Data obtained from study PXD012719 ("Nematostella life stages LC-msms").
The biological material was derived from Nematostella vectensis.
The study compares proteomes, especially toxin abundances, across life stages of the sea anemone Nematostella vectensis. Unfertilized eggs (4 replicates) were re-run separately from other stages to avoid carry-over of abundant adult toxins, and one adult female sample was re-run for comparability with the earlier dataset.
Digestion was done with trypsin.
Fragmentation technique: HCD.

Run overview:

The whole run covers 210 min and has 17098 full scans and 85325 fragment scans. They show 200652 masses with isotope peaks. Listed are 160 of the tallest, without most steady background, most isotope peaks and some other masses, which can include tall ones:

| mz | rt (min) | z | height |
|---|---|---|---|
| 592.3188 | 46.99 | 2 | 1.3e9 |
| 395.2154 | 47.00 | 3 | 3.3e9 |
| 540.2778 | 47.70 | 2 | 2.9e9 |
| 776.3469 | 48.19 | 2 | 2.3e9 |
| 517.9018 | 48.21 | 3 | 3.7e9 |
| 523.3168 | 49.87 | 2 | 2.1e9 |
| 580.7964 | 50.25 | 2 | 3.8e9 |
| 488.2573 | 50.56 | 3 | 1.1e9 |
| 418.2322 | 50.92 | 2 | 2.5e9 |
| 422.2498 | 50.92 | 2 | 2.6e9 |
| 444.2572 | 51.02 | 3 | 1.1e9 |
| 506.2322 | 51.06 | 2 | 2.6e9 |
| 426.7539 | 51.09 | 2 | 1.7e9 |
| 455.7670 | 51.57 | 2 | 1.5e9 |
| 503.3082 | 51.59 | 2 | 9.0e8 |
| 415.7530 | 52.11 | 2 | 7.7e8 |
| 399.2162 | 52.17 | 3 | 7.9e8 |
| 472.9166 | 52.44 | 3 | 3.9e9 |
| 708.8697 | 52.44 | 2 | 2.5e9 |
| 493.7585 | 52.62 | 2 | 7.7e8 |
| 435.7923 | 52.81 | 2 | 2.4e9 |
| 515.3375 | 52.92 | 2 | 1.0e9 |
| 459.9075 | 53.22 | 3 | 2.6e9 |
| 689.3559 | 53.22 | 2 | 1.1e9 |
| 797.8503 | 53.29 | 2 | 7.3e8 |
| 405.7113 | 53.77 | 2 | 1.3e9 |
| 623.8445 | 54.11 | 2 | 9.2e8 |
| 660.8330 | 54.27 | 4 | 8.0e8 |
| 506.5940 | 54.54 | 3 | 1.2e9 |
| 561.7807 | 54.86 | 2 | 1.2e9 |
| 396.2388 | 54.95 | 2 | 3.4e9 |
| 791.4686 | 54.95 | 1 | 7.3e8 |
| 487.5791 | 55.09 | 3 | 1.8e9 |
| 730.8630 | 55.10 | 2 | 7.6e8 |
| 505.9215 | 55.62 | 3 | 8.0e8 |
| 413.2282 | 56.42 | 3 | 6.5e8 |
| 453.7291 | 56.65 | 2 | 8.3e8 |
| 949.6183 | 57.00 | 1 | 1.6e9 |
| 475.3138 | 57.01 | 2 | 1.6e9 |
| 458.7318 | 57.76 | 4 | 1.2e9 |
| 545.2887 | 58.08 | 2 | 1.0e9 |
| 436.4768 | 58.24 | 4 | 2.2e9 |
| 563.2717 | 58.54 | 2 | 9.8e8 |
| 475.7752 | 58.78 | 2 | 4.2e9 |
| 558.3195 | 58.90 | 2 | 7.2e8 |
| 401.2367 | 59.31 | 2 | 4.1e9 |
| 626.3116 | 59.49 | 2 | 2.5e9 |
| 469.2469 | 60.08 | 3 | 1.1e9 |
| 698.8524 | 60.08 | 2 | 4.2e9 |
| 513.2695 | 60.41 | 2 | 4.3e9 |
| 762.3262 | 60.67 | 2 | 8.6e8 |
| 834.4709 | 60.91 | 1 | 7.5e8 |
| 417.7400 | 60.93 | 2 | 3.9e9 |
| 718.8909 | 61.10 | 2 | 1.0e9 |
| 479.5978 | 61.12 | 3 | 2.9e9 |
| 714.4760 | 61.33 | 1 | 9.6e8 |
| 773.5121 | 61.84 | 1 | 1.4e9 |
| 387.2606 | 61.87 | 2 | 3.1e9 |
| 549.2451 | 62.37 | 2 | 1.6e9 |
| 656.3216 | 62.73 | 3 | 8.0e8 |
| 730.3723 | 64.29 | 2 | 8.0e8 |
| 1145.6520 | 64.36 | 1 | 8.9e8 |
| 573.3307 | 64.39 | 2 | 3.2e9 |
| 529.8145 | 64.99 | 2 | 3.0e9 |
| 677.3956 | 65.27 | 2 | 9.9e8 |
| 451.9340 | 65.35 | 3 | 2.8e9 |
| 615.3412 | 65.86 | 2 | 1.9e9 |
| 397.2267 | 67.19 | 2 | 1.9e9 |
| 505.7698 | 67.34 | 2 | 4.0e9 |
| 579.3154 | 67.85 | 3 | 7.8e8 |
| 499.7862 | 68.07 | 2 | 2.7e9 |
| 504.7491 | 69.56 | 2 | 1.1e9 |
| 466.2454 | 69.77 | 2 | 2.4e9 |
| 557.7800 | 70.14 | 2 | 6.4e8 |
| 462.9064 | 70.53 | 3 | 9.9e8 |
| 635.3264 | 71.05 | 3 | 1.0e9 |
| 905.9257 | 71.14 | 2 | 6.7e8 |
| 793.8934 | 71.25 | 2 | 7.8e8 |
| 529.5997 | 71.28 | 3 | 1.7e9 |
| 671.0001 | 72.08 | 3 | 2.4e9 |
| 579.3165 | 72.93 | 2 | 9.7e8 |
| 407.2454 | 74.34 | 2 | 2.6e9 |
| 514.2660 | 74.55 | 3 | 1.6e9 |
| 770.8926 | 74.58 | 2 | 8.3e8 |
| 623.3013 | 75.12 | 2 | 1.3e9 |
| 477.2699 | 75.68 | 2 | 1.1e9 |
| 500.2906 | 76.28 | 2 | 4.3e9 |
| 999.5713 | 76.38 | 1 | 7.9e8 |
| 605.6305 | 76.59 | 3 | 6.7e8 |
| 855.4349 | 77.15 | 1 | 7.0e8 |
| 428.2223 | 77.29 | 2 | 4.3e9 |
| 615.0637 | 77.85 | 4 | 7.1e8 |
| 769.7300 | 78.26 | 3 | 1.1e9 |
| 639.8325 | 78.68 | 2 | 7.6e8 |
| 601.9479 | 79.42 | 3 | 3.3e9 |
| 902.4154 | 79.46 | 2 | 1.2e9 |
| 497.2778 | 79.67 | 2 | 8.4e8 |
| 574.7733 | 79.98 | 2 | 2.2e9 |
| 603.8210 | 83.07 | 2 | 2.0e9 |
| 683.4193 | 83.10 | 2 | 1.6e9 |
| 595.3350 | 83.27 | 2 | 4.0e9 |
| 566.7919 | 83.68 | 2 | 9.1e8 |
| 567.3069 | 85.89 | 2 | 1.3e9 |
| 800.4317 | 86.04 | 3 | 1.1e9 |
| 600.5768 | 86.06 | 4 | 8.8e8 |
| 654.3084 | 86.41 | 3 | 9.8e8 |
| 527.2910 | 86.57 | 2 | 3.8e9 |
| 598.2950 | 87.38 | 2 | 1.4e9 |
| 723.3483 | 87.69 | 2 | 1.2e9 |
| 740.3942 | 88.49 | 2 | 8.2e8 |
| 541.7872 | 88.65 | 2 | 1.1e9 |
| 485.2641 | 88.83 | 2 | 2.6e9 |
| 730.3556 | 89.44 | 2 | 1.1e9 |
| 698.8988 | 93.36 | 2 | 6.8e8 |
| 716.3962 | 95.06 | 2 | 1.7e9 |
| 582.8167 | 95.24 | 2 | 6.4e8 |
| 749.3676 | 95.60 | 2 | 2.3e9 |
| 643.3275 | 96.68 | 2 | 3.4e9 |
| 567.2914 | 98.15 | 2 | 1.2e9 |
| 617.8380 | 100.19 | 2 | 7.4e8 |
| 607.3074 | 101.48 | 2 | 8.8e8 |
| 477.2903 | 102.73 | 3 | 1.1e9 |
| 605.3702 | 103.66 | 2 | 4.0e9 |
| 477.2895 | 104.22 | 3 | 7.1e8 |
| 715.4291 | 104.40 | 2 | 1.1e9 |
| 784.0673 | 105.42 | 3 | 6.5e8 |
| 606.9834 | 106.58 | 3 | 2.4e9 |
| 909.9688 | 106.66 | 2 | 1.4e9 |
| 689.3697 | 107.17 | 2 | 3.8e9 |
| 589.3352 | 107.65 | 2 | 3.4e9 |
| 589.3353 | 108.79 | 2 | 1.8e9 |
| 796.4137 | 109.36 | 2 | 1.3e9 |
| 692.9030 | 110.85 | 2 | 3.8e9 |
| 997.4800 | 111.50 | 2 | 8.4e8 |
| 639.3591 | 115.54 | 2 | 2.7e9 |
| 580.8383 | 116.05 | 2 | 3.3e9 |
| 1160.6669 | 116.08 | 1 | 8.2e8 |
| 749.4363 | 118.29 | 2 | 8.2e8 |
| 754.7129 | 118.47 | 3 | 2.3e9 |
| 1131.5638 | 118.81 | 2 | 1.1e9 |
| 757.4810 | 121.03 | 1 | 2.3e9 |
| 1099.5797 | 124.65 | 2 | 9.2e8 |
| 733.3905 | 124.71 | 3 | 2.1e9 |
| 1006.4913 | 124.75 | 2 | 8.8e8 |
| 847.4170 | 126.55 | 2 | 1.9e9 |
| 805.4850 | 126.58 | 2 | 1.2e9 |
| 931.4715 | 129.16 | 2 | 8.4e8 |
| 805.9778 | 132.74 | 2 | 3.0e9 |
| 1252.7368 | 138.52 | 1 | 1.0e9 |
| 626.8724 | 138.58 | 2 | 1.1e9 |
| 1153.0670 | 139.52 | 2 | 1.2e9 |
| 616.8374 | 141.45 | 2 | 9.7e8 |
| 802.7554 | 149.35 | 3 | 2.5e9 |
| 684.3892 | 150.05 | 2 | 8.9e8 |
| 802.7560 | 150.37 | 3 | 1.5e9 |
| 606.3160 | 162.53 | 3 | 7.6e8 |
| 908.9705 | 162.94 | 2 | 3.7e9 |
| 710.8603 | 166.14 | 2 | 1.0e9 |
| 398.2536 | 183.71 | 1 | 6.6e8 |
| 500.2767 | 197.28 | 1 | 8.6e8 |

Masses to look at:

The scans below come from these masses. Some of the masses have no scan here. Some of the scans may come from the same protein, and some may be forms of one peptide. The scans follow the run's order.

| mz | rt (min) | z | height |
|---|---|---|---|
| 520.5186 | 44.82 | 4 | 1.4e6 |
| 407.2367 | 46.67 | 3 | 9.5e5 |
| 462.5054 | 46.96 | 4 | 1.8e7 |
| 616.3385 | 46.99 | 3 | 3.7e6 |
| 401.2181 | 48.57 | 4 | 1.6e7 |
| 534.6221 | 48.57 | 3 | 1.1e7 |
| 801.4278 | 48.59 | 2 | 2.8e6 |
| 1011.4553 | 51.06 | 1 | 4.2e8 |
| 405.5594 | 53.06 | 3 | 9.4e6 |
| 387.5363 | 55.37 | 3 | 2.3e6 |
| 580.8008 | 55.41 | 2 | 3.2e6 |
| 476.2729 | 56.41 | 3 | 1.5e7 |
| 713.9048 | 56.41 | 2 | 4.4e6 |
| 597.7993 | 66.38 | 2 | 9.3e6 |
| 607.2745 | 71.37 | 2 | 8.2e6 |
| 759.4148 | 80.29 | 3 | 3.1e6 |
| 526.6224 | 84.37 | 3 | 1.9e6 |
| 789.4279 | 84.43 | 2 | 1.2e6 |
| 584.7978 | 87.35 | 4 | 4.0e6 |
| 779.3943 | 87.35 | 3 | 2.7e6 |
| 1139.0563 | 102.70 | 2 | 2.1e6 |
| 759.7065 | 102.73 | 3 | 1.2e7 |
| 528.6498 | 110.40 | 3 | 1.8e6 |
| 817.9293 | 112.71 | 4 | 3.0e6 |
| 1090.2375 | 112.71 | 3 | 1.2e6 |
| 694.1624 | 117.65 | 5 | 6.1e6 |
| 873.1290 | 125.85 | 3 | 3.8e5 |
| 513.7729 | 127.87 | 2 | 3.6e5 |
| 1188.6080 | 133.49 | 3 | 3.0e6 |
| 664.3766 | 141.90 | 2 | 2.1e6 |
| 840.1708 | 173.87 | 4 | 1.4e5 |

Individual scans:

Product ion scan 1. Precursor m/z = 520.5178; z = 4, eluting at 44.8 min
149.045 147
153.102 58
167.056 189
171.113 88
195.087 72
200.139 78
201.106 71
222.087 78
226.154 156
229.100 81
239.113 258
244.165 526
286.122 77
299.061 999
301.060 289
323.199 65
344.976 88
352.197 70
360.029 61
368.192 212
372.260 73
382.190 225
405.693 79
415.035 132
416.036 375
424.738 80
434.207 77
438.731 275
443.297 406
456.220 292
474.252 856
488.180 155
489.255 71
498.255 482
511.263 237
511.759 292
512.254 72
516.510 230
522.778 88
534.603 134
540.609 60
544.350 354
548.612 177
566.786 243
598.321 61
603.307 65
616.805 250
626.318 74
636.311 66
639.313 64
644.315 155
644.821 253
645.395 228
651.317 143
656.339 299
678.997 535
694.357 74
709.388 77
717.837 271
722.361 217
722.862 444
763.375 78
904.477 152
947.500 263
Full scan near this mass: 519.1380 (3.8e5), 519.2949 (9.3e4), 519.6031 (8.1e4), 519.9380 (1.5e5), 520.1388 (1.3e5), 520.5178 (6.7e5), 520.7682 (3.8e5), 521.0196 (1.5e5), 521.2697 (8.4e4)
Proposed peptide: THLHHHLAPMGSDTTAKPK
Assignment confidence: near certain
Protein: Sulfotransferase domain-containing protein (NEMVEDRAFT_v1g106239, A7S681)
Peak labels: y2-H2O 226.154, b2 239.113, y2 244.165, internal-PMG 286.122, y6++ 323.199, b3 352.197, y3 372.260, b6++ 382.190, b7++ 438.731, y4 443.297, b8++ 474.252, internal-PMGSD 488.180, b4 489.255, b9++ 522.778, y5 544.350, y11++ 566.786, a5 598.321, b11++ 616.805, b5 626.318, y6 645.395, b12-H2O++ 651.317, b13++ 717.837, b6 763.375, y9 904.477, b8 947.500

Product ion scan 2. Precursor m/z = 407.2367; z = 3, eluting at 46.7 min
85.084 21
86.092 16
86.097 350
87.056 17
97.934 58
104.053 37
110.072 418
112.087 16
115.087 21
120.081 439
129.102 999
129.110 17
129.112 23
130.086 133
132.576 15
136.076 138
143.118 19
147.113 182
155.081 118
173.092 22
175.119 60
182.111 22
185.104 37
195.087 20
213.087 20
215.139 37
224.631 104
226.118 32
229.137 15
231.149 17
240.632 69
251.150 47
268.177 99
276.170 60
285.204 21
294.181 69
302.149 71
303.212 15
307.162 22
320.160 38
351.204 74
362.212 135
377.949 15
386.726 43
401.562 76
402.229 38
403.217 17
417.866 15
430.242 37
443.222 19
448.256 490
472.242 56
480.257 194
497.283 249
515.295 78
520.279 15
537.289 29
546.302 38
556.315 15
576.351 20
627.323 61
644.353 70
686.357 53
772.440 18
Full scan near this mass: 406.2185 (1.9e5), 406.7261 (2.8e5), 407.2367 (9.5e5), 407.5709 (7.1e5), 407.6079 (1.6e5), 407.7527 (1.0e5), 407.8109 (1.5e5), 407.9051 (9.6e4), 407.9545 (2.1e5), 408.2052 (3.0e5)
Proposed peptide: KRPDFKPGFK
Assignment confidence: near certain
Protein: Sulfotransferase domain-containing protein (NEMVEDRAFT_v1g106239, A7S681)
Peak labels: imm. R-NH3 112.087, imm. F 120.081, y1-H2O 129.102, imm. R 129.112, y1-NH3 130.086, y1 147.113, internal-PG 155.081, internal-PD 213.087, y4++ 224.631, b4-NH3++ 240.632, b2-NH3 268.177, y2-H2O 276.170, b2 285.204, y2 294.181, internal-PGF 302.149, y3 351.204, y6++ 362.212, b6++ 386.726, precursor-NH3+++ 401.562, y4-H2O 430.242, y4 448.256, b4-NH3 480.257, b4 497.283, y9++ 546.302, y5 576.351, b5-NH3 627.323, b5 644.353, b6 772.440

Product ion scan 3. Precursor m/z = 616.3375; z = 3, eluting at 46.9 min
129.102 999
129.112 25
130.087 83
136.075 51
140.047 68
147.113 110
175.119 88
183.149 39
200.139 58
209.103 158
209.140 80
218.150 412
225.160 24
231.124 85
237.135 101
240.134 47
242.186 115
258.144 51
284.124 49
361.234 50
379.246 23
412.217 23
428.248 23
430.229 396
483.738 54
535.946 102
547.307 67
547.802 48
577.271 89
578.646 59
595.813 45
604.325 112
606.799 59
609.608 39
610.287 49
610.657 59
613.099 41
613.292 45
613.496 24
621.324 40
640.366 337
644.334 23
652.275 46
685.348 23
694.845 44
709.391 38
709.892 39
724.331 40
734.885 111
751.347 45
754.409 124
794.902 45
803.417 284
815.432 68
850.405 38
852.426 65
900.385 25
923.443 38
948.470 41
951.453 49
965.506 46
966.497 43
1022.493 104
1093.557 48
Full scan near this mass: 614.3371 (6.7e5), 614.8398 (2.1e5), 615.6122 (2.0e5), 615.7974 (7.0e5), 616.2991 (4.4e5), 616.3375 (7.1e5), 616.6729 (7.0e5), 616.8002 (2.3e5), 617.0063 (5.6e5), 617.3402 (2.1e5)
Proposed peptide: LKHVQTEEKNPLPDAK
Assignment confidence: near certain
Protein: Thypedin (NEMVEDRAFT_v1g238389, A7RHW3)
Peak labels: y1-H2O 129.102, y1-NH3 130.087, y1 147.113, y2-H2O 200.139, internal-HV-CO 209.140, y2 218.150, b2-NH3 225.160, internal-HV 237.135, internal-EK-H2O 240.134, b2 242.186, internal-EK 258.144, internal-PDA 284.124, b3-H2O 361.234, b3 379.246, y4-H2O 412.217, y4 430.229, y14+++ 535.946, b9++ 547.307, y15+++ 578.646, b10-NH3++ 595.813, b10++ 604.325, y11++ 621.324, y6 640.366, b11-NH3++ 644.334, y12++ 685.348, b12++ 709.391, b12++ isotope 709.892, y13++ 734.885, y7 754.409, y14-NH3++ 794.902, y14++ 803.417, b14++ 815.432, b8-NH3 948.470, b8 965.506

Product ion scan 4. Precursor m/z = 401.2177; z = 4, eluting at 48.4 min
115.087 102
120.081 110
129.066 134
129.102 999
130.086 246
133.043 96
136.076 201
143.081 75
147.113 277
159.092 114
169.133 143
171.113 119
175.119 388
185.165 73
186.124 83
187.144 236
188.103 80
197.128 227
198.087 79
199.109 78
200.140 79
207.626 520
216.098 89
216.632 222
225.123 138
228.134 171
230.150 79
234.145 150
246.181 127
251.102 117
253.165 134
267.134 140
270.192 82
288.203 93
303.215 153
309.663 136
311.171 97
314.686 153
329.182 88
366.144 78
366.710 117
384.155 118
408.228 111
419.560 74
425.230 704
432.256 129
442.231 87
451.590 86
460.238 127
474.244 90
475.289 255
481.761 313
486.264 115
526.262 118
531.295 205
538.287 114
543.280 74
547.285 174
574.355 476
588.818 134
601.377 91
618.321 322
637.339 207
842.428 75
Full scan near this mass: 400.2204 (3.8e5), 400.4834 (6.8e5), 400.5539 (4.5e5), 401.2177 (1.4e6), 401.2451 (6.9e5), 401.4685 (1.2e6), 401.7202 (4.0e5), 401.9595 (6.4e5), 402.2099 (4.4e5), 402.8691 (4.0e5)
Proposed peptide: NTLPTKDTIADEKR
Assignment confidence: near certain
Protein: Thypedin (NEMVEDRAFT_v1g238389, A7RHW3)
Peak labels: y1 175.119, a2 188.103, b2-H2O 198.087, y3-H2O++ 207.626, b2 216.098, y3++ 216.632, y2 303.215, y5++ 309.663, b3-H2O 311.171, b3 329.182, b4-H2O 408.228, y11+++ 425.230, y3 432.256, internal-PTKD 442.231, y8++ 474.244, y9++ 538.287, internal-PTKDT 543.280, y4 547.285, y10++ 588.818, y5 618.321, y11++ 637.339

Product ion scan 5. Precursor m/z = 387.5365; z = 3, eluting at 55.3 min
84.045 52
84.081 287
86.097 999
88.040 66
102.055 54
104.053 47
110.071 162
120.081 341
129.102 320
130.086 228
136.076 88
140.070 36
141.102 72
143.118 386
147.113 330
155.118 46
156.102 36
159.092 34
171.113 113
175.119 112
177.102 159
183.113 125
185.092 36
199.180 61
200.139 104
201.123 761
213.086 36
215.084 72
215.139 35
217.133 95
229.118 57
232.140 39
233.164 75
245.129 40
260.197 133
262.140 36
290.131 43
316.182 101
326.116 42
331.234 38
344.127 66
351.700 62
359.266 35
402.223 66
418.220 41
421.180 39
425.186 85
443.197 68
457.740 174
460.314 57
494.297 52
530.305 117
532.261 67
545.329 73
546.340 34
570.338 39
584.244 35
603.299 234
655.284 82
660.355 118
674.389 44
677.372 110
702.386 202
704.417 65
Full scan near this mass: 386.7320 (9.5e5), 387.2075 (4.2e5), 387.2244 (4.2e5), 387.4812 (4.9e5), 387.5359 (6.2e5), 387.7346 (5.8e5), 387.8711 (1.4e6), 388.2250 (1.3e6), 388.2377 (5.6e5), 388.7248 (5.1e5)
Proposed peptide: DLETAHYALK
Assignment confidence: near certain
Protein: Dolichyl-diphosphooligosaccharide--protein glycosyltransferase subunit 2 (NEMVEDRAFT_v1g245416, A7SI16)
Peak labels: imm. E-H2O 84.045, imm. K-NH3 84.081, imm. L/I 86.097, a1 88.040, imm. E 102.055, imm. H 110.071, y1-H2O 129.102, y1-NH3 130.086, imm. Y 136.076, y1 147.113, a2 201.123, b2 229.118, y2 260.197, y5++ 316.182, y3 331.234, y6++ 351.700, y7++ 402.223, y8-H2O++ 457.740, y4 494.297, y6 702.386

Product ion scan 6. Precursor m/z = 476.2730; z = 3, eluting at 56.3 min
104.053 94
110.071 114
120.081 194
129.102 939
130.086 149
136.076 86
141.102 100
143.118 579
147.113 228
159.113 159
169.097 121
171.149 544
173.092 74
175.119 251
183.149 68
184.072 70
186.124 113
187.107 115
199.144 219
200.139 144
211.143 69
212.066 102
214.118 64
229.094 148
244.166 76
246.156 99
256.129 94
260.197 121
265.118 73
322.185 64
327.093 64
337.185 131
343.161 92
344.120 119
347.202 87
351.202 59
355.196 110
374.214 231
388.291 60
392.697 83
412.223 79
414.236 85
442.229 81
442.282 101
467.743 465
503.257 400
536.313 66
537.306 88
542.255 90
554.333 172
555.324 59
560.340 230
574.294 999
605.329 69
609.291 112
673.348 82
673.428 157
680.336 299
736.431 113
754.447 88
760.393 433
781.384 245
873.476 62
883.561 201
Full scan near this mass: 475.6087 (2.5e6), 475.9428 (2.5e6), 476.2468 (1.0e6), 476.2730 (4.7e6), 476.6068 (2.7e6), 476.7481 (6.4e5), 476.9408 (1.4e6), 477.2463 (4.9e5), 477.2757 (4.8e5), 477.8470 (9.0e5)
Proposed peptide: AKPASVLSVAEQAR
Assignment confidence: near certain
Protein: Dolichyl-diphosphooligosaccharide--protein glycosyltransferase subunit 2 (NEMVEDRAFT_v1g245416, A7SI16)
Peak labels: y1 175.119, b2 200.139, y2 246.156, internal-PAS 256.129, y6++ 337.185, b4-NH3 351.202, internal-PASV 355.196, y3 374.214, y4 503.257, b6-H2O 536.313, b6-NH3 537.306, b6 554.333, y5 574.294, y12-H2O++ 605.329, b8-H2O 736.431, b8 754.447, y7 760.393, y8 873.476

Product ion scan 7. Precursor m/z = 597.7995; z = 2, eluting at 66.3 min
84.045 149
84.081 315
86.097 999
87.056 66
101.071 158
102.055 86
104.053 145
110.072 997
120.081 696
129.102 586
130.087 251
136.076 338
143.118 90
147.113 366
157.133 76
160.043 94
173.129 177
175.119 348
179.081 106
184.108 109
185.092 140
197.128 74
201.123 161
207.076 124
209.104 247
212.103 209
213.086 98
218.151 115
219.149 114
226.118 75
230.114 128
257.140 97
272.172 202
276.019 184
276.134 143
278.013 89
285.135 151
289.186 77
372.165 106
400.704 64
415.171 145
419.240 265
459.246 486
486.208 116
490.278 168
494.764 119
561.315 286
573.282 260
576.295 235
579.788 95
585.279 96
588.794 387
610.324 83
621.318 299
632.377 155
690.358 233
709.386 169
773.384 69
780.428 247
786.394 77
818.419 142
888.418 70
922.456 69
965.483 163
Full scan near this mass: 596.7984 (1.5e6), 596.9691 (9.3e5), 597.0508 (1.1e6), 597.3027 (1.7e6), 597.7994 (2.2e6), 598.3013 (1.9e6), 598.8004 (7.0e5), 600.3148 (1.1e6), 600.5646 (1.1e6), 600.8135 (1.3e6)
Proposed peptide: QTFQEAAPFR
Assignment confidence: near certain
Protein: Dolichyl-diphosphooligosaccharide--protein glycosyltransferase subunit 2 (NEMVEDRAFT_v1g245416, A7SI16)
Peak labels: imm. E-H2O 84.045, a1 101.071, imm. E 102.055, imm. F 120.081, y1 175.119, b2-H2O 212.103, b2-NH3 213.086, b2 230.114, y7-H2O++ 400.704, y3 419.240, y4 490.278, y5 561.315, precursor-H2O++ 588.794, y6 690.358, y7 818.419, y8 965.483

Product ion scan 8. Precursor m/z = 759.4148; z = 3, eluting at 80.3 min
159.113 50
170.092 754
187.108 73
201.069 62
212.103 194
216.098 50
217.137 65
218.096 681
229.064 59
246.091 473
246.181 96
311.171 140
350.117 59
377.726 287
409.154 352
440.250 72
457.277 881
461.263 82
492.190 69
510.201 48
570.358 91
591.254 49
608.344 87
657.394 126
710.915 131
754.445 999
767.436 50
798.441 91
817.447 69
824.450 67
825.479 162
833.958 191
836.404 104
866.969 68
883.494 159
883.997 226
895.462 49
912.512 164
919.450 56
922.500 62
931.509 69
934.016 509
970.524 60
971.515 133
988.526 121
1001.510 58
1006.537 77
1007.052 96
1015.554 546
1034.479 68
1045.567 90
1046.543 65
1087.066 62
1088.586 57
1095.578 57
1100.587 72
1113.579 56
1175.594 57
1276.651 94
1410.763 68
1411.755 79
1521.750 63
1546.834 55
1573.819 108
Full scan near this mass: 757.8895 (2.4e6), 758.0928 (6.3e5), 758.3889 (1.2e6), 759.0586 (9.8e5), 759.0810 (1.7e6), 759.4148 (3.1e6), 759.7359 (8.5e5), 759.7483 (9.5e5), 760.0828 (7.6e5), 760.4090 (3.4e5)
Proposed peptide: VSIDQVELSIIDKEHSHVVK with an M+1 precursor
Assignment confidence: likely
Protein: Dolichyl-diphosphooligosaccharide--protein glycosyltransferase subunit 2 (NEMVEDRAFT_v1g245416, A7SI16), if the peptide is right
Peak labels: a2 159.113, b2 187.108, y2 246.181, y14++ 817.447, y16-NH3++ 922.500, b9 971.515, y17++ 988.526, b18-H2O++ 1006.537, y19++ 1088.586

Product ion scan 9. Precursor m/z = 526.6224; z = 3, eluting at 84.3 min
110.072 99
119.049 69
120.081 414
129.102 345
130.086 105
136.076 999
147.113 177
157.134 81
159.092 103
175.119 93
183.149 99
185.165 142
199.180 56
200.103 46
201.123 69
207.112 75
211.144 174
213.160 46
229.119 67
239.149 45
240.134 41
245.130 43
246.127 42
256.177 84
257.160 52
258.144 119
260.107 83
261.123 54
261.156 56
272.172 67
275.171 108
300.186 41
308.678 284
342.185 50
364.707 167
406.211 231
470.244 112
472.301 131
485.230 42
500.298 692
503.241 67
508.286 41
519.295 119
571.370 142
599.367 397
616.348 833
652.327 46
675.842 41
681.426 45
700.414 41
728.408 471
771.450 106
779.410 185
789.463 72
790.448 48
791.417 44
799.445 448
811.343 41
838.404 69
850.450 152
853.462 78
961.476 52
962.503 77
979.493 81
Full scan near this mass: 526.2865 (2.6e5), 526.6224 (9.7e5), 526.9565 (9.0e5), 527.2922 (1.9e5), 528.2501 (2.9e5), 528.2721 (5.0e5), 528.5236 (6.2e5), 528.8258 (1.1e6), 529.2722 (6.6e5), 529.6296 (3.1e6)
Proposed peptide: RVPFVEAYPLMQK
Assignment confidence: near certain
Protein: Sulfotransferase domain-containing protein (NEMVEDRAFT_v1g106239, A7S681)
Peak labels: b2-NH3++ 120.081, y1-H2O 129.102, y1-NH3 130.086, imm. Y 136.076, y1 147.113, internal-PL-CO 183.149, internal-VE-CO 201.123, internal-PL 211.144, internal-VE 229.119, b2-NH3 239.149, internal-PF 245.130, b2 256.177, y2-H2O 257.160, y2-NH3 258.144, internal-MQ 260.107, internal-YP 261.123, y2 275.171, b5++ 300.186, y5++ 308.678, internal-PLM 342.185, b6++ 364.707, y3 406.211, internal-PLMQ 470.244, a4 472.301, b4 500.298, y4 519.295, a5 571.370, b5 599.367, y5 616.348, a6 700.414, b6 728.408, a7 771.450, y6 779.410, b7 799.445, y7 850.450, y8-H2O 961.476, b8 962.503, y8 979.493

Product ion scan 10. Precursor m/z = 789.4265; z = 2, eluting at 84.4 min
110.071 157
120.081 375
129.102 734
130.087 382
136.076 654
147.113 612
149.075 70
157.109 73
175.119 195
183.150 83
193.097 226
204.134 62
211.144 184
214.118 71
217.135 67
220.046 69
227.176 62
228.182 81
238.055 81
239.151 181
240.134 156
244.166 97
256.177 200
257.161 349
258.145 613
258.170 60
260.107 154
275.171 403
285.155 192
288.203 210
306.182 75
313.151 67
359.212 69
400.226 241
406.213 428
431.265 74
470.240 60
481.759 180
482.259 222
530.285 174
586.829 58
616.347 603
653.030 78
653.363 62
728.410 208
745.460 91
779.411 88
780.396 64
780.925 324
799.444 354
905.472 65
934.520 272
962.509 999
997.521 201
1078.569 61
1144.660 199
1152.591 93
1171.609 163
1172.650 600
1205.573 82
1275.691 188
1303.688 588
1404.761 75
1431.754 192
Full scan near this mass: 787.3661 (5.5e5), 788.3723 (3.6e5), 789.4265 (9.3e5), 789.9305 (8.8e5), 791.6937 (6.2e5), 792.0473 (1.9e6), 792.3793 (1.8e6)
The same neutral mass as scan 9, in a different charge state and at about the same time. The peaks in common include that scan's b6, b7, b8, y1, y2, y3, y5 and y6.
Proposed peptide: RVPFVEAYPLMQK
Assignment confidence: near certain
Protein: Sulfotransferase domain-containing protein (NEMVEDRAFT_v1g106239, A7S681)
Peak labels: imm. F 120.081, y1-H2O 129.102, y1-NH3 130.087, imm. Y 136.076, y1 147.113, internal-PL-CO 183.150, internal-PL 211.144, a2 228.182, b2-NH3 239.151, b2 256.177, y2-H2O 257.161, y2-NH3 258.145, internal-MQ 260.107, y2 275.171, b7++ 400.226, y3 406.213, internal-PLMQ 470.240, b8++ 481.759, b9++ 530.285, b10++ 586.829, y5 616.347, b6 728.410, y6 779.411, precursor-NH3++ 780.925, b7 799.444, a8 934.520, b8 962.509, y9 1078.569, a10 1144.660, b10 1172.650, a11 1275.691, b11 1303.688, b12 1431.754

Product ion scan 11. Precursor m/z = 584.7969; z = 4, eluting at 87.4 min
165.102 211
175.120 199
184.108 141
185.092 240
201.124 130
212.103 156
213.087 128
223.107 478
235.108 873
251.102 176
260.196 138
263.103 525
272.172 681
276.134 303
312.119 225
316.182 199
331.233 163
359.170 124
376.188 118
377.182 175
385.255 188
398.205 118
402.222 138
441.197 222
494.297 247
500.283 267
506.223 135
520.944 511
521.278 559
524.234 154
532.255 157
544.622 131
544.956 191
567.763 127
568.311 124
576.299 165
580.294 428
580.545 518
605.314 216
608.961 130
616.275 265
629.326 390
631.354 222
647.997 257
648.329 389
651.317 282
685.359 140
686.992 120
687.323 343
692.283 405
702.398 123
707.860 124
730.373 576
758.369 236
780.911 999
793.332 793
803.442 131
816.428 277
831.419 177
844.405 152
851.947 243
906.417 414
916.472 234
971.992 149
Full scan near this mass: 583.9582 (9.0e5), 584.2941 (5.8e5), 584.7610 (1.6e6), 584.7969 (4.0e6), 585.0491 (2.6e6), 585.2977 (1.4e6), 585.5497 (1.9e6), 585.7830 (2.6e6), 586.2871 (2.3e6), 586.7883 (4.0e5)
Relative to scan 5, this peptide measures about 1175.57 Da heavier. Shared peaks include scan 5's y2, y3, y4, y5++, y6 and y7++.
Proposed peptide: QTFQEAAPFRDLETAHYALK
Assignment confidence: near certain
Protein: Dolichyl-diphosphooligosaccharide--protein glycosyltransferase subunit 2 (NEMVEDRAFT_v1g245416, A7SI16)
Peak labels: b2-H2O 212.103, b2-NH3 213.087, y2 260.196, y5++ 316.182, y3 331.233, b3-H2O 359.170, b3 377.182, y7++ 402.222, y4 494.297, internal-TFQE 506.223, y13+++ 520.944, y13+++ isotope 521.278, y14+++ 544.622, y14+++ isotope 544.956, precursor-H2O++++ 580.294, precursor-NH3++++ 580.545, b5-H2O 616.275, y5 631.354, y6-NH3 685.359, y6 702.398, b13-H2O++ 758.369, y13++ 780.911, y7 803.442, y14++ 816.428, b15-H2O++ 844.405, y15++ 851.947, y16++ 916.472, y17-NH3++ 971.992

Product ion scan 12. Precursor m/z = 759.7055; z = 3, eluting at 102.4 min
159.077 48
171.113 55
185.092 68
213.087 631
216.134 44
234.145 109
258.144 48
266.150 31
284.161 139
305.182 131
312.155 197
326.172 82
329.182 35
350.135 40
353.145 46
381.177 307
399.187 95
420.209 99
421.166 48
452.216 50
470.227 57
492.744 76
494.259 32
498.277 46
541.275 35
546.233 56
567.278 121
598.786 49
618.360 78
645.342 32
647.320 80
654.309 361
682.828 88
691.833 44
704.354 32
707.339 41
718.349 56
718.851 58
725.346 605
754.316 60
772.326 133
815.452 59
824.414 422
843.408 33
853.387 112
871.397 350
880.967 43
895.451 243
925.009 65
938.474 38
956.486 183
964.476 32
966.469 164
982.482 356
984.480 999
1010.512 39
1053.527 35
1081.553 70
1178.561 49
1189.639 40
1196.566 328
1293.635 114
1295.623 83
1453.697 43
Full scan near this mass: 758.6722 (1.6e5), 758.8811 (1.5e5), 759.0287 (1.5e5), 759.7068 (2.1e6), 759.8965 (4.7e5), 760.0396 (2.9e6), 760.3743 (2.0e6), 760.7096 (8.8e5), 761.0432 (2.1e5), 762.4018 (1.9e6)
Proposed peptide: EEMRPEVLPDVSAVASFDASK
Assignment confidence: near certain
Protein: Thypedin (NEMVEDRAFT_v1g238389, A7RHW3)
Peak labels: internal-SA 159.077, internal-AV 171.113, internal-PD-CO 185.092, internal-PD 213.087, y2-H2O 216.134, y2 234.145, internal-VSA 258.144, y3 305.182, internal-PDV 312.155, internal-PEV 326.172, internal-SAVA 329.182, internal-SFD 350.135, internal-PDVS 399.187, y4 420.209, internal-PDVSA 470.227, b8++ 492.744, b9++ 541.275, b4 546.233, y5 567.278, b10++ 598.786, y13++ 647.320, y6 654.309, b12-H2O++ 682.828, b12++ 691.833, y7-H2O 707.339, b13-H2O++ 718.349, b13-H2O++ isotope 718.851, y7 725.346, b6-H2O 754.316, b6 772.326, y8 824.414, a7 843.408, b7-H2O 853.387, b7 871.397, y9 895.451, a8 956.486, y10-H2O 964.476, b8-H2O 966.469, y10 982.482, b8 984.480, b10 1196.566, y13 1293.635, b11 1295.623, b13 1453.697

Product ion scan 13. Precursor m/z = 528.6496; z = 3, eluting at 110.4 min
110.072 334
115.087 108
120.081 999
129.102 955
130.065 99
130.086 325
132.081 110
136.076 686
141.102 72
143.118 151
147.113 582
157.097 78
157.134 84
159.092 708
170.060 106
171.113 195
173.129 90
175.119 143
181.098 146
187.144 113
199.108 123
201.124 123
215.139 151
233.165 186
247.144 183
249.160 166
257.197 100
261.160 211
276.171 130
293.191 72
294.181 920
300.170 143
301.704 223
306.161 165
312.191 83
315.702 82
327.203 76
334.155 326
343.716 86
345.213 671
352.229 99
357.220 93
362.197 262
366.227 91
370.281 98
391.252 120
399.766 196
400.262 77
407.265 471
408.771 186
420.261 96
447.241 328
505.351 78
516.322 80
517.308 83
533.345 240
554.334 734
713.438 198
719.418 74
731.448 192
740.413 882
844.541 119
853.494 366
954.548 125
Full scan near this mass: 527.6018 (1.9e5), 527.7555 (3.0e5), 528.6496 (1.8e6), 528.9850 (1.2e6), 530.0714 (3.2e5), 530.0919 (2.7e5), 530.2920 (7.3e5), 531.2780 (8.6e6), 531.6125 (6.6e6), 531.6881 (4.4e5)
Proposed peptide: KKIYPTLWFLFK
Assignment confidence: near certain
Protein: glucose-6-phosphate dehydrogenase (NADP(+)) (NEMVEDRAFT_v1g140661, A7T0Q4)
Peak labels: imm. F 120.081, b2++ 129.102, y1-NH3 130.086, imm. Y 136.076, y1 147.113, imm. W 159.092, internal-PT-CO 171.113, internal-PT-H2O 181.098, internal-TL-CO 187.144, internal-PT 199.108, internal-TL 215.139, internal-FL-CO 233.165, b2 257.197, internal-FL 261.160, y2-H2O 276.171, y2 294.181, internal-LW 300.170, internal-WF-CO 306.161, internal-PTL 312.191, b5++ 315.702, internal-WF 334.155, b6-H2O++ 357.220, y5-NH3++ 362.197, b6++ 366.227, b3 370.281, y3 407.265, internal-LWF 447.241, a4 505.351, b4-NH3 516.322, b4 533.345, y4 554.334, b6-H2O 713.438, b11++ 719.418, b6 731.448, y5 740.413, y6 853.494, y7 954.548

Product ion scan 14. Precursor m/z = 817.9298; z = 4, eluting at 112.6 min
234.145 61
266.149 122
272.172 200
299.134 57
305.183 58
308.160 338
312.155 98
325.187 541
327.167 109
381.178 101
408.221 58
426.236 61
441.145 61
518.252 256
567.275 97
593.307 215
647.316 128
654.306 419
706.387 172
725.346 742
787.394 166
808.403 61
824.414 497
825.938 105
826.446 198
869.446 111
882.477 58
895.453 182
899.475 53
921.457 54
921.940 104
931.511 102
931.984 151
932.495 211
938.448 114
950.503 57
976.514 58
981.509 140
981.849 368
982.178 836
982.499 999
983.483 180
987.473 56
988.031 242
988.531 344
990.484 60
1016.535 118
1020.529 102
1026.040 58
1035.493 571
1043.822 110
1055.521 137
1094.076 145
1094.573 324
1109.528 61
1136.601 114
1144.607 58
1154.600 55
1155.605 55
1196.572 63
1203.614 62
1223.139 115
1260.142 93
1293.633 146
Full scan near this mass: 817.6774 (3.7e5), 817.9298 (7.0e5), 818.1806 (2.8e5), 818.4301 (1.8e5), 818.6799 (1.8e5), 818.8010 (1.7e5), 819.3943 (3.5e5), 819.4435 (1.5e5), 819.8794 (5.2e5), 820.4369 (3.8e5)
Proposed peptide: NPLPSAAVLKEEMRPEVLPDVSAVASFDASK with an M+1 precursor
Assignment confidence: toss-up
Alternatives: N[Deamidated]PLPSAAVLKEEMRPEVLPDVSAVASFDASK (long shot)
Protein: Thypedin (NEMVEDRAFT_v1g238389, A7RHW3), if the peptide is right
Peak labels under the best match: y2 234.145, y3 305.183, b3-NH3 308.160, internal-PDV 312.155, b3 325.187, internal-PSAA 327.167, internal-PSAAV 426.236, y5 567.275, y13++ 647.316, y6 654.306, y7 725.346, y8 824.414, y9 895.453, b17++ 931.511, y28+++ 981.849, y28+++ isotope 982.178, y10 982.499, b18++ 988.031, b18++ isotope 988.531, b20++ 1094.076, b20++ isotope 1094.573, y12 1196.572, y13 1293.633

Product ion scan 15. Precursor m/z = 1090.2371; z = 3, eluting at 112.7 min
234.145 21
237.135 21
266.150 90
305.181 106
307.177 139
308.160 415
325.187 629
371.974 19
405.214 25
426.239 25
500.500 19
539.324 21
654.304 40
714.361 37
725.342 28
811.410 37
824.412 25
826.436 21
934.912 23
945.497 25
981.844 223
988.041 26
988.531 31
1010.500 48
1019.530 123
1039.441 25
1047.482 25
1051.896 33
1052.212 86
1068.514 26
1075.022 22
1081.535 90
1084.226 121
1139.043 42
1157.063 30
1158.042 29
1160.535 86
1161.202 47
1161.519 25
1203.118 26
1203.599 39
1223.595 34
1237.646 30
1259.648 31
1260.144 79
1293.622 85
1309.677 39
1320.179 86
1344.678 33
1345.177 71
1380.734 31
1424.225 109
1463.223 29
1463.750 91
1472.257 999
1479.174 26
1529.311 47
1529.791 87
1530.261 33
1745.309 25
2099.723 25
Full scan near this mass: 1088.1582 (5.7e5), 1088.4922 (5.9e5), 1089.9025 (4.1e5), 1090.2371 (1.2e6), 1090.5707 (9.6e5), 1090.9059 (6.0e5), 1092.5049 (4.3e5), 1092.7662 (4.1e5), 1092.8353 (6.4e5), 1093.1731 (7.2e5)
Proposed peptide: NPLPSAAVLKEEMRPEVLPDVSAVASFDASK with an M+1 precursor
Assignment confidence: very likely
Protein: Thypedin (NEMVEDRAFT_v1g238389, A7RHW3)
Peak labels: y2 234.145, y3 305.181, b3-H2O 307.177, b3-NH3 308.160, b3 325.187, b4-NH3 405.214, y6 654.304, y7 725.342, y8 824.412, y28+++ 981.844, b18++ 988.041, y29+++ 1019.530, y11 1081.535, precursor-NH3+++ 1084.226, y21++ 1139.043, y22++ 1203.118, y23++ 1259.648, y23++ isotope 1260.144, y13 1293.622, y25++ 1344.678, y25++ isotope 1345.177, b13 1380.734, y28-NH3++ 1463.750, y28++ 1472.257

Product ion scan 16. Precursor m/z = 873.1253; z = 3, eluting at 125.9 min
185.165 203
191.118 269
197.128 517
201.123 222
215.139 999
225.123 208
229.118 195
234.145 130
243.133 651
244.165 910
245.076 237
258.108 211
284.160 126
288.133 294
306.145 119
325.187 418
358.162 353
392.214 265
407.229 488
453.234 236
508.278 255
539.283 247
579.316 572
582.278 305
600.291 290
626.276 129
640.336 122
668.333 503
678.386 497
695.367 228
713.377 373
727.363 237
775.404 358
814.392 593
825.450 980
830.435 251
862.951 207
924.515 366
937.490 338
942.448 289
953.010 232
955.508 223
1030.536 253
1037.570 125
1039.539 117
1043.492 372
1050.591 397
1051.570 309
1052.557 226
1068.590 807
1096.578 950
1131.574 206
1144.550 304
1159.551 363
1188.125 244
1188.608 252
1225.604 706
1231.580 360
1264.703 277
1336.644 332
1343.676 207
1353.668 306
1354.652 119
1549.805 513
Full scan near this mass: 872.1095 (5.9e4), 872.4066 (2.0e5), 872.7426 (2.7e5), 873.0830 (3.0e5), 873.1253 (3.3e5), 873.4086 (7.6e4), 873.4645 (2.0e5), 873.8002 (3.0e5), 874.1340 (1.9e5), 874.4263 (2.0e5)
Proposed peptide: ELLDEIKNLPVQEGDVFVATYPK
Assignment confidence: very likely
Protein: Sulfotransferase domain-containing protein (NEMVEDRAFT_v1g106239, A7S681)
Peak labels: internal-PV 197.128, internal-LD-CO 201.123, a2 215.139, b2-H2O 225.123, internal-LD 229.118, b2 243.133, y2 244.165, internal-DE 245.076, internal-QE 258.108, internal-NLP 325.187, internal-LDE 358.162, y3 407.229, b4-H2O 453.234, y4 508.278, y5 579.316, b5-H2O 582.278, b5 600.291, internal-PVQEGD 626.276, y12-H2O++ 668.333, y6 678.386, b6-H2O 695.367, b6 713.377, y14++ 775.404, y7 825.450, y8 924.515, b8-H2O 937.490, y17++ 953.010, b8 955.508, y9 1039.539, b9-H2O 1050.591, b9-NH3 1051.570, b9 1068.590, y10 1096.578, y20++ 1131.574, y21++ 1188.125, y11 1225.604, b11 1264.703, y12-NH3 1336.644, y12 1353.668, y14 1549.805

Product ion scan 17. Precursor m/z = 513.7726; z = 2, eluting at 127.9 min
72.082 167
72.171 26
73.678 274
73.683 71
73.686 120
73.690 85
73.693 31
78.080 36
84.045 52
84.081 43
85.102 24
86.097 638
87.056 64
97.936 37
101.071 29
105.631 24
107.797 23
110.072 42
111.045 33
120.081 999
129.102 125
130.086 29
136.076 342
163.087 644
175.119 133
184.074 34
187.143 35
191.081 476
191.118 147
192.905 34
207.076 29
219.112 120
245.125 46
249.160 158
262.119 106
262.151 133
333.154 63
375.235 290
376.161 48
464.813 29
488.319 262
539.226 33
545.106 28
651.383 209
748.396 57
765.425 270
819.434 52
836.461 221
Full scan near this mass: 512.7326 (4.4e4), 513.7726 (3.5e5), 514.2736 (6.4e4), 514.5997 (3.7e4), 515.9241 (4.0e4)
Proposed peptide: [Carbamyl]-FANYILSR
Assignment confidence: very likely
Protein: Dolichyl-diphosphooligosaccharide--protein glycosyltransferase subunit 2 (NEMVEDRAFT_v1g245416, A7SI16)
Peak labels: imm. L/I 86.097, imm. N 87.056, imm. F 120.081, imm. Y 136.076, a1 163.087, y1 175.119, b1 191.081, y2-NH3 245.125, b2 262.119, y2 262.151, y3 375.235, b3 376.161, y4 488.319, b4 539.226, y5 651.383, y6-NH3 748.396, y6 765.425, y7-NH3 819.434, y7 836.461

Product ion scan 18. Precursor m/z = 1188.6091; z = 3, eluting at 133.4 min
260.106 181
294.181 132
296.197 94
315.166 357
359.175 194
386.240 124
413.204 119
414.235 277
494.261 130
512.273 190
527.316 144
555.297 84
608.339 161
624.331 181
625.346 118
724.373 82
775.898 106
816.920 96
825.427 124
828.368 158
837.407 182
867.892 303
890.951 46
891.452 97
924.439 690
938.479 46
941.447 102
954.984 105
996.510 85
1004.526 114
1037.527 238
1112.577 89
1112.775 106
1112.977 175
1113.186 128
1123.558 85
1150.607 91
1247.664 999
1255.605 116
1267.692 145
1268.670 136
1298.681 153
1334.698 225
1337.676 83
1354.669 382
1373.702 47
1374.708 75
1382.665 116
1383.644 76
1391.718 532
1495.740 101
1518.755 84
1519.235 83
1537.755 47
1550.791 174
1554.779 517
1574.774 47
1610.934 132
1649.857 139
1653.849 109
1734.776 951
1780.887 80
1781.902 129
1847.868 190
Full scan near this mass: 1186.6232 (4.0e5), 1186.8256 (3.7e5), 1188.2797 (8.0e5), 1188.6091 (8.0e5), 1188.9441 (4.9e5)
Proposed peptide: SLNVLSNNEFHVPVVMQVYGSPLISNDNTVFK with an M+2 precursor
Assignment confidence: near certain
Protein: Dolichyl-diphosphooligosaccharide--protein glycosyltransferase subunit 2 (NEMVEDRAFT_v1g245416, A7SI16)
Peak labels: internal-MQ 260.106, y2 294.181, internal-VPV 296.197, b3 315.166, internal-VMQ 359.175, a4 386.240, b4 414.235, b5 527.316, internal-PVVMQ 555.297, y5 608.339, y11++ 624.331, b14++ 775.898, b15-NH3++ 816.920, b15++ 825.427, y7 837.407, b16++ 890.951, y16++ 891.452, y8 924.439, b17++ 954.984, b18++ 1004.526, y9 1037.527, y10 1150.607, y11 1247.664, b11 1255.605, y12 1334.698, b12 1354.669, y13-H2O 1373.702, y13-H2O isotope 1374.708, y13 1391.718, y14-NH3 1537.755, b14 1550.791, y14 1554.779, y28++ 1574.774, b15 1649.857, y15 1653.849, b16 1780.887, y16 1781.902

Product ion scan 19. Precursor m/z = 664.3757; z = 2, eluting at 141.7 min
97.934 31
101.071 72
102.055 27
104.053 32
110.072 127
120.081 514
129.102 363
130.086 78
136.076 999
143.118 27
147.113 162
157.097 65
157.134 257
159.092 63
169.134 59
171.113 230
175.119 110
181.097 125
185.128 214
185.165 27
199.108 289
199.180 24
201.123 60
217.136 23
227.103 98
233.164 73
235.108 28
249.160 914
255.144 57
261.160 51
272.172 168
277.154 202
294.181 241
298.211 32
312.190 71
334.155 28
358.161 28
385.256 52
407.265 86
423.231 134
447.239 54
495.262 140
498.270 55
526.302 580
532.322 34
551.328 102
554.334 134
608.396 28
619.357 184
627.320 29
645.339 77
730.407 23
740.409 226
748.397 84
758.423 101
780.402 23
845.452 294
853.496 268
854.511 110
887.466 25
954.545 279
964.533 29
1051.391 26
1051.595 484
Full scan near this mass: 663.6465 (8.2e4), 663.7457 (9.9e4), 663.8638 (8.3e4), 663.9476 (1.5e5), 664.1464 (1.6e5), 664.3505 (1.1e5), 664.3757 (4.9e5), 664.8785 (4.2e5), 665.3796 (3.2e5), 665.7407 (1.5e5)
Against scan 13, the neutral mass is about 256.19 Da lighter. Recurring here: scan 13's y1, y2, y3, y4, y5, y6 and y7. Shifted by that mass: scan 13's b4 to 277.154 (b2 here).
Proposed peptide: IYPTLWFLFK
Assignment confidence: near certain
Protein: glucose-6-phosphate dehydrogenase (NADP(+)) (NEMVEDRAFT_v1g140661, A7T0Q4)
Peak labels: imm. F 120.081, y1-H2O 129.102, y1-NH3 130.086, imm. Y 136.076, y1 147.113, imm. W 159.092, internal-PT-CO 171.113, internal-PT-H2O 181.097, internal-PT 199.108, internal-FL-CO 233.164, a2 249.160, internal-FL 261.160, b2 277.154, y2 294.181, internal-PTL 312.190, internal-WF 334.155, y3 407.265, internal-LWF 447.239, internal-PTLW 498.270, y8++ 526.302, y4 554.334, internal-PTLWF 645.339, y5 740.409, internal-PTLWFL 758.423, y6 853.496, y7 954.545, y8 1051.595

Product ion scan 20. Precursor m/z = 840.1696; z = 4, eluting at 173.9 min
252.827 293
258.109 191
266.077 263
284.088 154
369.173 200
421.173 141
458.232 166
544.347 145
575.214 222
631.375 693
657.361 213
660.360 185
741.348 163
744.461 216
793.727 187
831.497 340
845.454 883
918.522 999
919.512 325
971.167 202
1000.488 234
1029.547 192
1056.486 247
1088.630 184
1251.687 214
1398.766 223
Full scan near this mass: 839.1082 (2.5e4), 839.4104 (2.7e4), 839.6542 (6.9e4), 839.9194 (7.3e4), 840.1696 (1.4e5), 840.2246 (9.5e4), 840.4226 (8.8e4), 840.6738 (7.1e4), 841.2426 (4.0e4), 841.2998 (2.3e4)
Proposed peptide: DAEQMLADSIQEGAPTSTIFYAVSSLSNLGLK with an M+1 precursor
Assignment confidence: very likely
Protein: Dolichyl-diphosphooligosaccharide--protein glycosyltransferase subunit 2 (NEMVEDRAFT_v1g245416, A7SI16)
Peak labels: internal-EQ 258.109, y5 544.347, b5 575.214, y6 631.375, y7 744.461, y8 831.497, y9 918.522, b10-H2O 1056.486, y11 1088.630, y12 1251.687, y13 1398.766

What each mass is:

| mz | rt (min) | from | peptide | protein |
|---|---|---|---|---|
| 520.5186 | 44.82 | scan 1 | THLHHHLAPMGSDTTAKPK | Sulfotransferase domain-containing protein (A7S681) |
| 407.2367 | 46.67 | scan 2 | KRPDFKPGFK | Sulfotransferase domain-containing protein (A7S681) |
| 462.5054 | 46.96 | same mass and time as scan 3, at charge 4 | LKHVQTEEKNPLPDAK | Thypedin (A7RHW3) |
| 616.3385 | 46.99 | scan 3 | LKHVQTEEKNPLPDAK | Thypedin (A7RHW3) |
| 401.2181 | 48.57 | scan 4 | NTLPTKDTIADEKR | Thypedin (A7RHW3) |
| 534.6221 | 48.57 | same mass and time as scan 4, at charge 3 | NTLPTKDTIADEKR | Thypedin (A7RHW3) |
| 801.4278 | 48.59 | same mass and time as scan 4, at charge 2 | NTLPTKDTIADEKR | Thypedin (A7RHW3) |
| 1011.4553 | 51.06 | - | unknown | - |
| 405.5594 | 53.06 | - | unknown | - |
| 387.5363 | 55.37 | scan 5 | DLETAHYALK | Dolichyl-diphosphooligosaccharide--protein glycosyltransferase subunit 2 (A7SI16) |
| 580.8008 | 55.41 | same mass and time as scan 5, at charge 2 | DLETAHYALK | Dolichyl-diphosphooligosaccharide--protein glycosyltransferase subunit 2 (A7SI16) |
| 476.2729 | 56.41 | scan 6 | AKPASVLSVAEQAR | Dolichyl-diphosphooligosaccharide--protein glycosyltransferase subunit 2 (A7SI16) |
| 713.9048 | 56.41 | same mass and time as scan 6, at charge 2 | AKPASVLSVAEQAR | Dolichyl-diphosphooligosaccharide--protein glycosyltransferase subunit 2 (A7SI16) |
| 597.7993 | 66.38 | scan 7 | QTFQEAAPFR | Dolichyl-diphosphooligosaccharide--protein glycosyltransferase subunit 2 (A7SI16) |
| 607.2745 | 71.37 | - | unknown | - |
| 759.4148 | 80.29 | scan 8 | VSIDQVELSIIDKEHSHVVK with an M+1 precursor (uncertain) | Dolichyl-diphosphooligosaccharide--protein glycosyltransferase subunit 2 (A7SI16), if the peptide is right |
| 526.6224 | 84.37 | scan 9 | RVPFVEAYPLMQK | Sulfotransferase domain-containing protein (A7S681) |
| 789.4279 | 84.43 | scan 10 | RVPFVEAYPLMQK | Sulfotransferase domain-containing protein (A7S681) |
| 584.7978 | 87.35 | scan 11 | QTFQEAAPFRDLETAHYALK | Dolichyl-diphosphooligosaccharide--protein glycosyltransferase subunit 2 (A7SI16) |
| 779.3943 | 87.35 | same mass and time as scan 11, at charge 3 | QTFQEAAPFRDLETAHYALK | Dolichyl-diphosphooligosaccharide--protein glycosyltransferase subunit 2 (A7SI16) |
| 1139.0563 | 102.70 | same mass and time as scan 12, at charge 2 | EEMRPEVLPDVSAVASFDASK | Thypedin (A7RHW3) |
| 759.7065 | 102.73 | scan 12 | EEMRPEVLPDVSAVASFDASK | Thypedin (A7RHW3) |
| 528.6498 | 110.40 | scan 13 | KKIYPTLWFLFK | glucose-6-phosphate dehydrogenase (NADP(+)) (A7T0Q4) |
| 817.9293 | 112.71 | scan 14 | NPLPSAAVLKEEMRPEVLPDVSAVASFDASK with an M+1 precursor (only a guess) | Thypedin (A7RHW3), if the peptide is right |
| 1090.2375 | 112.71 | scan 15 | NPLPSAAVLKEEMRPEVLPDVSAVASFDASK with an M+1 precursor | Thypedin (A7RHW3) |
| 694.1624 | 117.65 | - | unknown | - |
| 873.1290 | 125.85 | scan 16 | ELLDEIKNLPVQEGDVFVATYPK | Sulfotransferase domain-containing protein (A7S681) |
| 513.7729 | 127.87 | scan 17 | [Carbamyl]-FANYILSR | Dolichyl-diphosphooligosaccharide--protein glycosyltransferase subunit 2 (A7SI16) |
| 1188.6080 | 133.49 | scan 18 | SLNVLSNNEFHVPVVMQVYGSPLISNDNTVFK with an M+2 precursor | Dolichyl-diphosphooligosaccharide--protein glycosyltransferase subunit 2 (A7SI16) |
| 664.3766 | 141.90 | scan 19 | IYPTLWFLFK | glucose-6-phosphate dehydrogenase (NADP(+)) (A7T0Q4) |
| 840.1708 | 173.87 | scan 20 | DAEQMLADSIQEGAPTSTIFYAVSSLSNLGLK with an M+1 precursor | Dolichyl-diphosphooligosaccharide--protein glycosyltransferase subunit 2 (A7SI16) |

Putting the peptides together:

- Scans 1, 2, 9, 10 and 16: 4 peptides of Sulfotransferase domain-containing protein (NEMVEDRAFT_v1g106239, A7S681). These scans cover residues 4-26, 53-65, 91-109 and 227-236 of its 281 residues.
- Scans 3, 4, 12 and 15: 4 peptides of Thypedin (NEMVEDRAFT_v1g238389, A7RHW3). These scans cover residues 69-82, 258-288 and 325-340 of its 348 residues. Scan 14 may belong here too.
- Scans 5, 6, 7, 11, 17, 18 and 20: 7 peptides of Dolichyl-diphosphooligosaccharide--protein glycosyltransferase subunit 2 (NEMVEDRAFT_v1g245416, A7SI16). These scans cover residues 20-33, 36-55, 105-136, 235-242 and 257-288 of its 652 residues. Scan 8 may belong here too.
- Scans 13 and 19: 2 peptides of glucose-6-phosphate dehydrogenase (NADP(+)) (NEMVEDRAFT_v1g140661, A7T0Q4). These scans cover residues 6-17 of its 50 residues.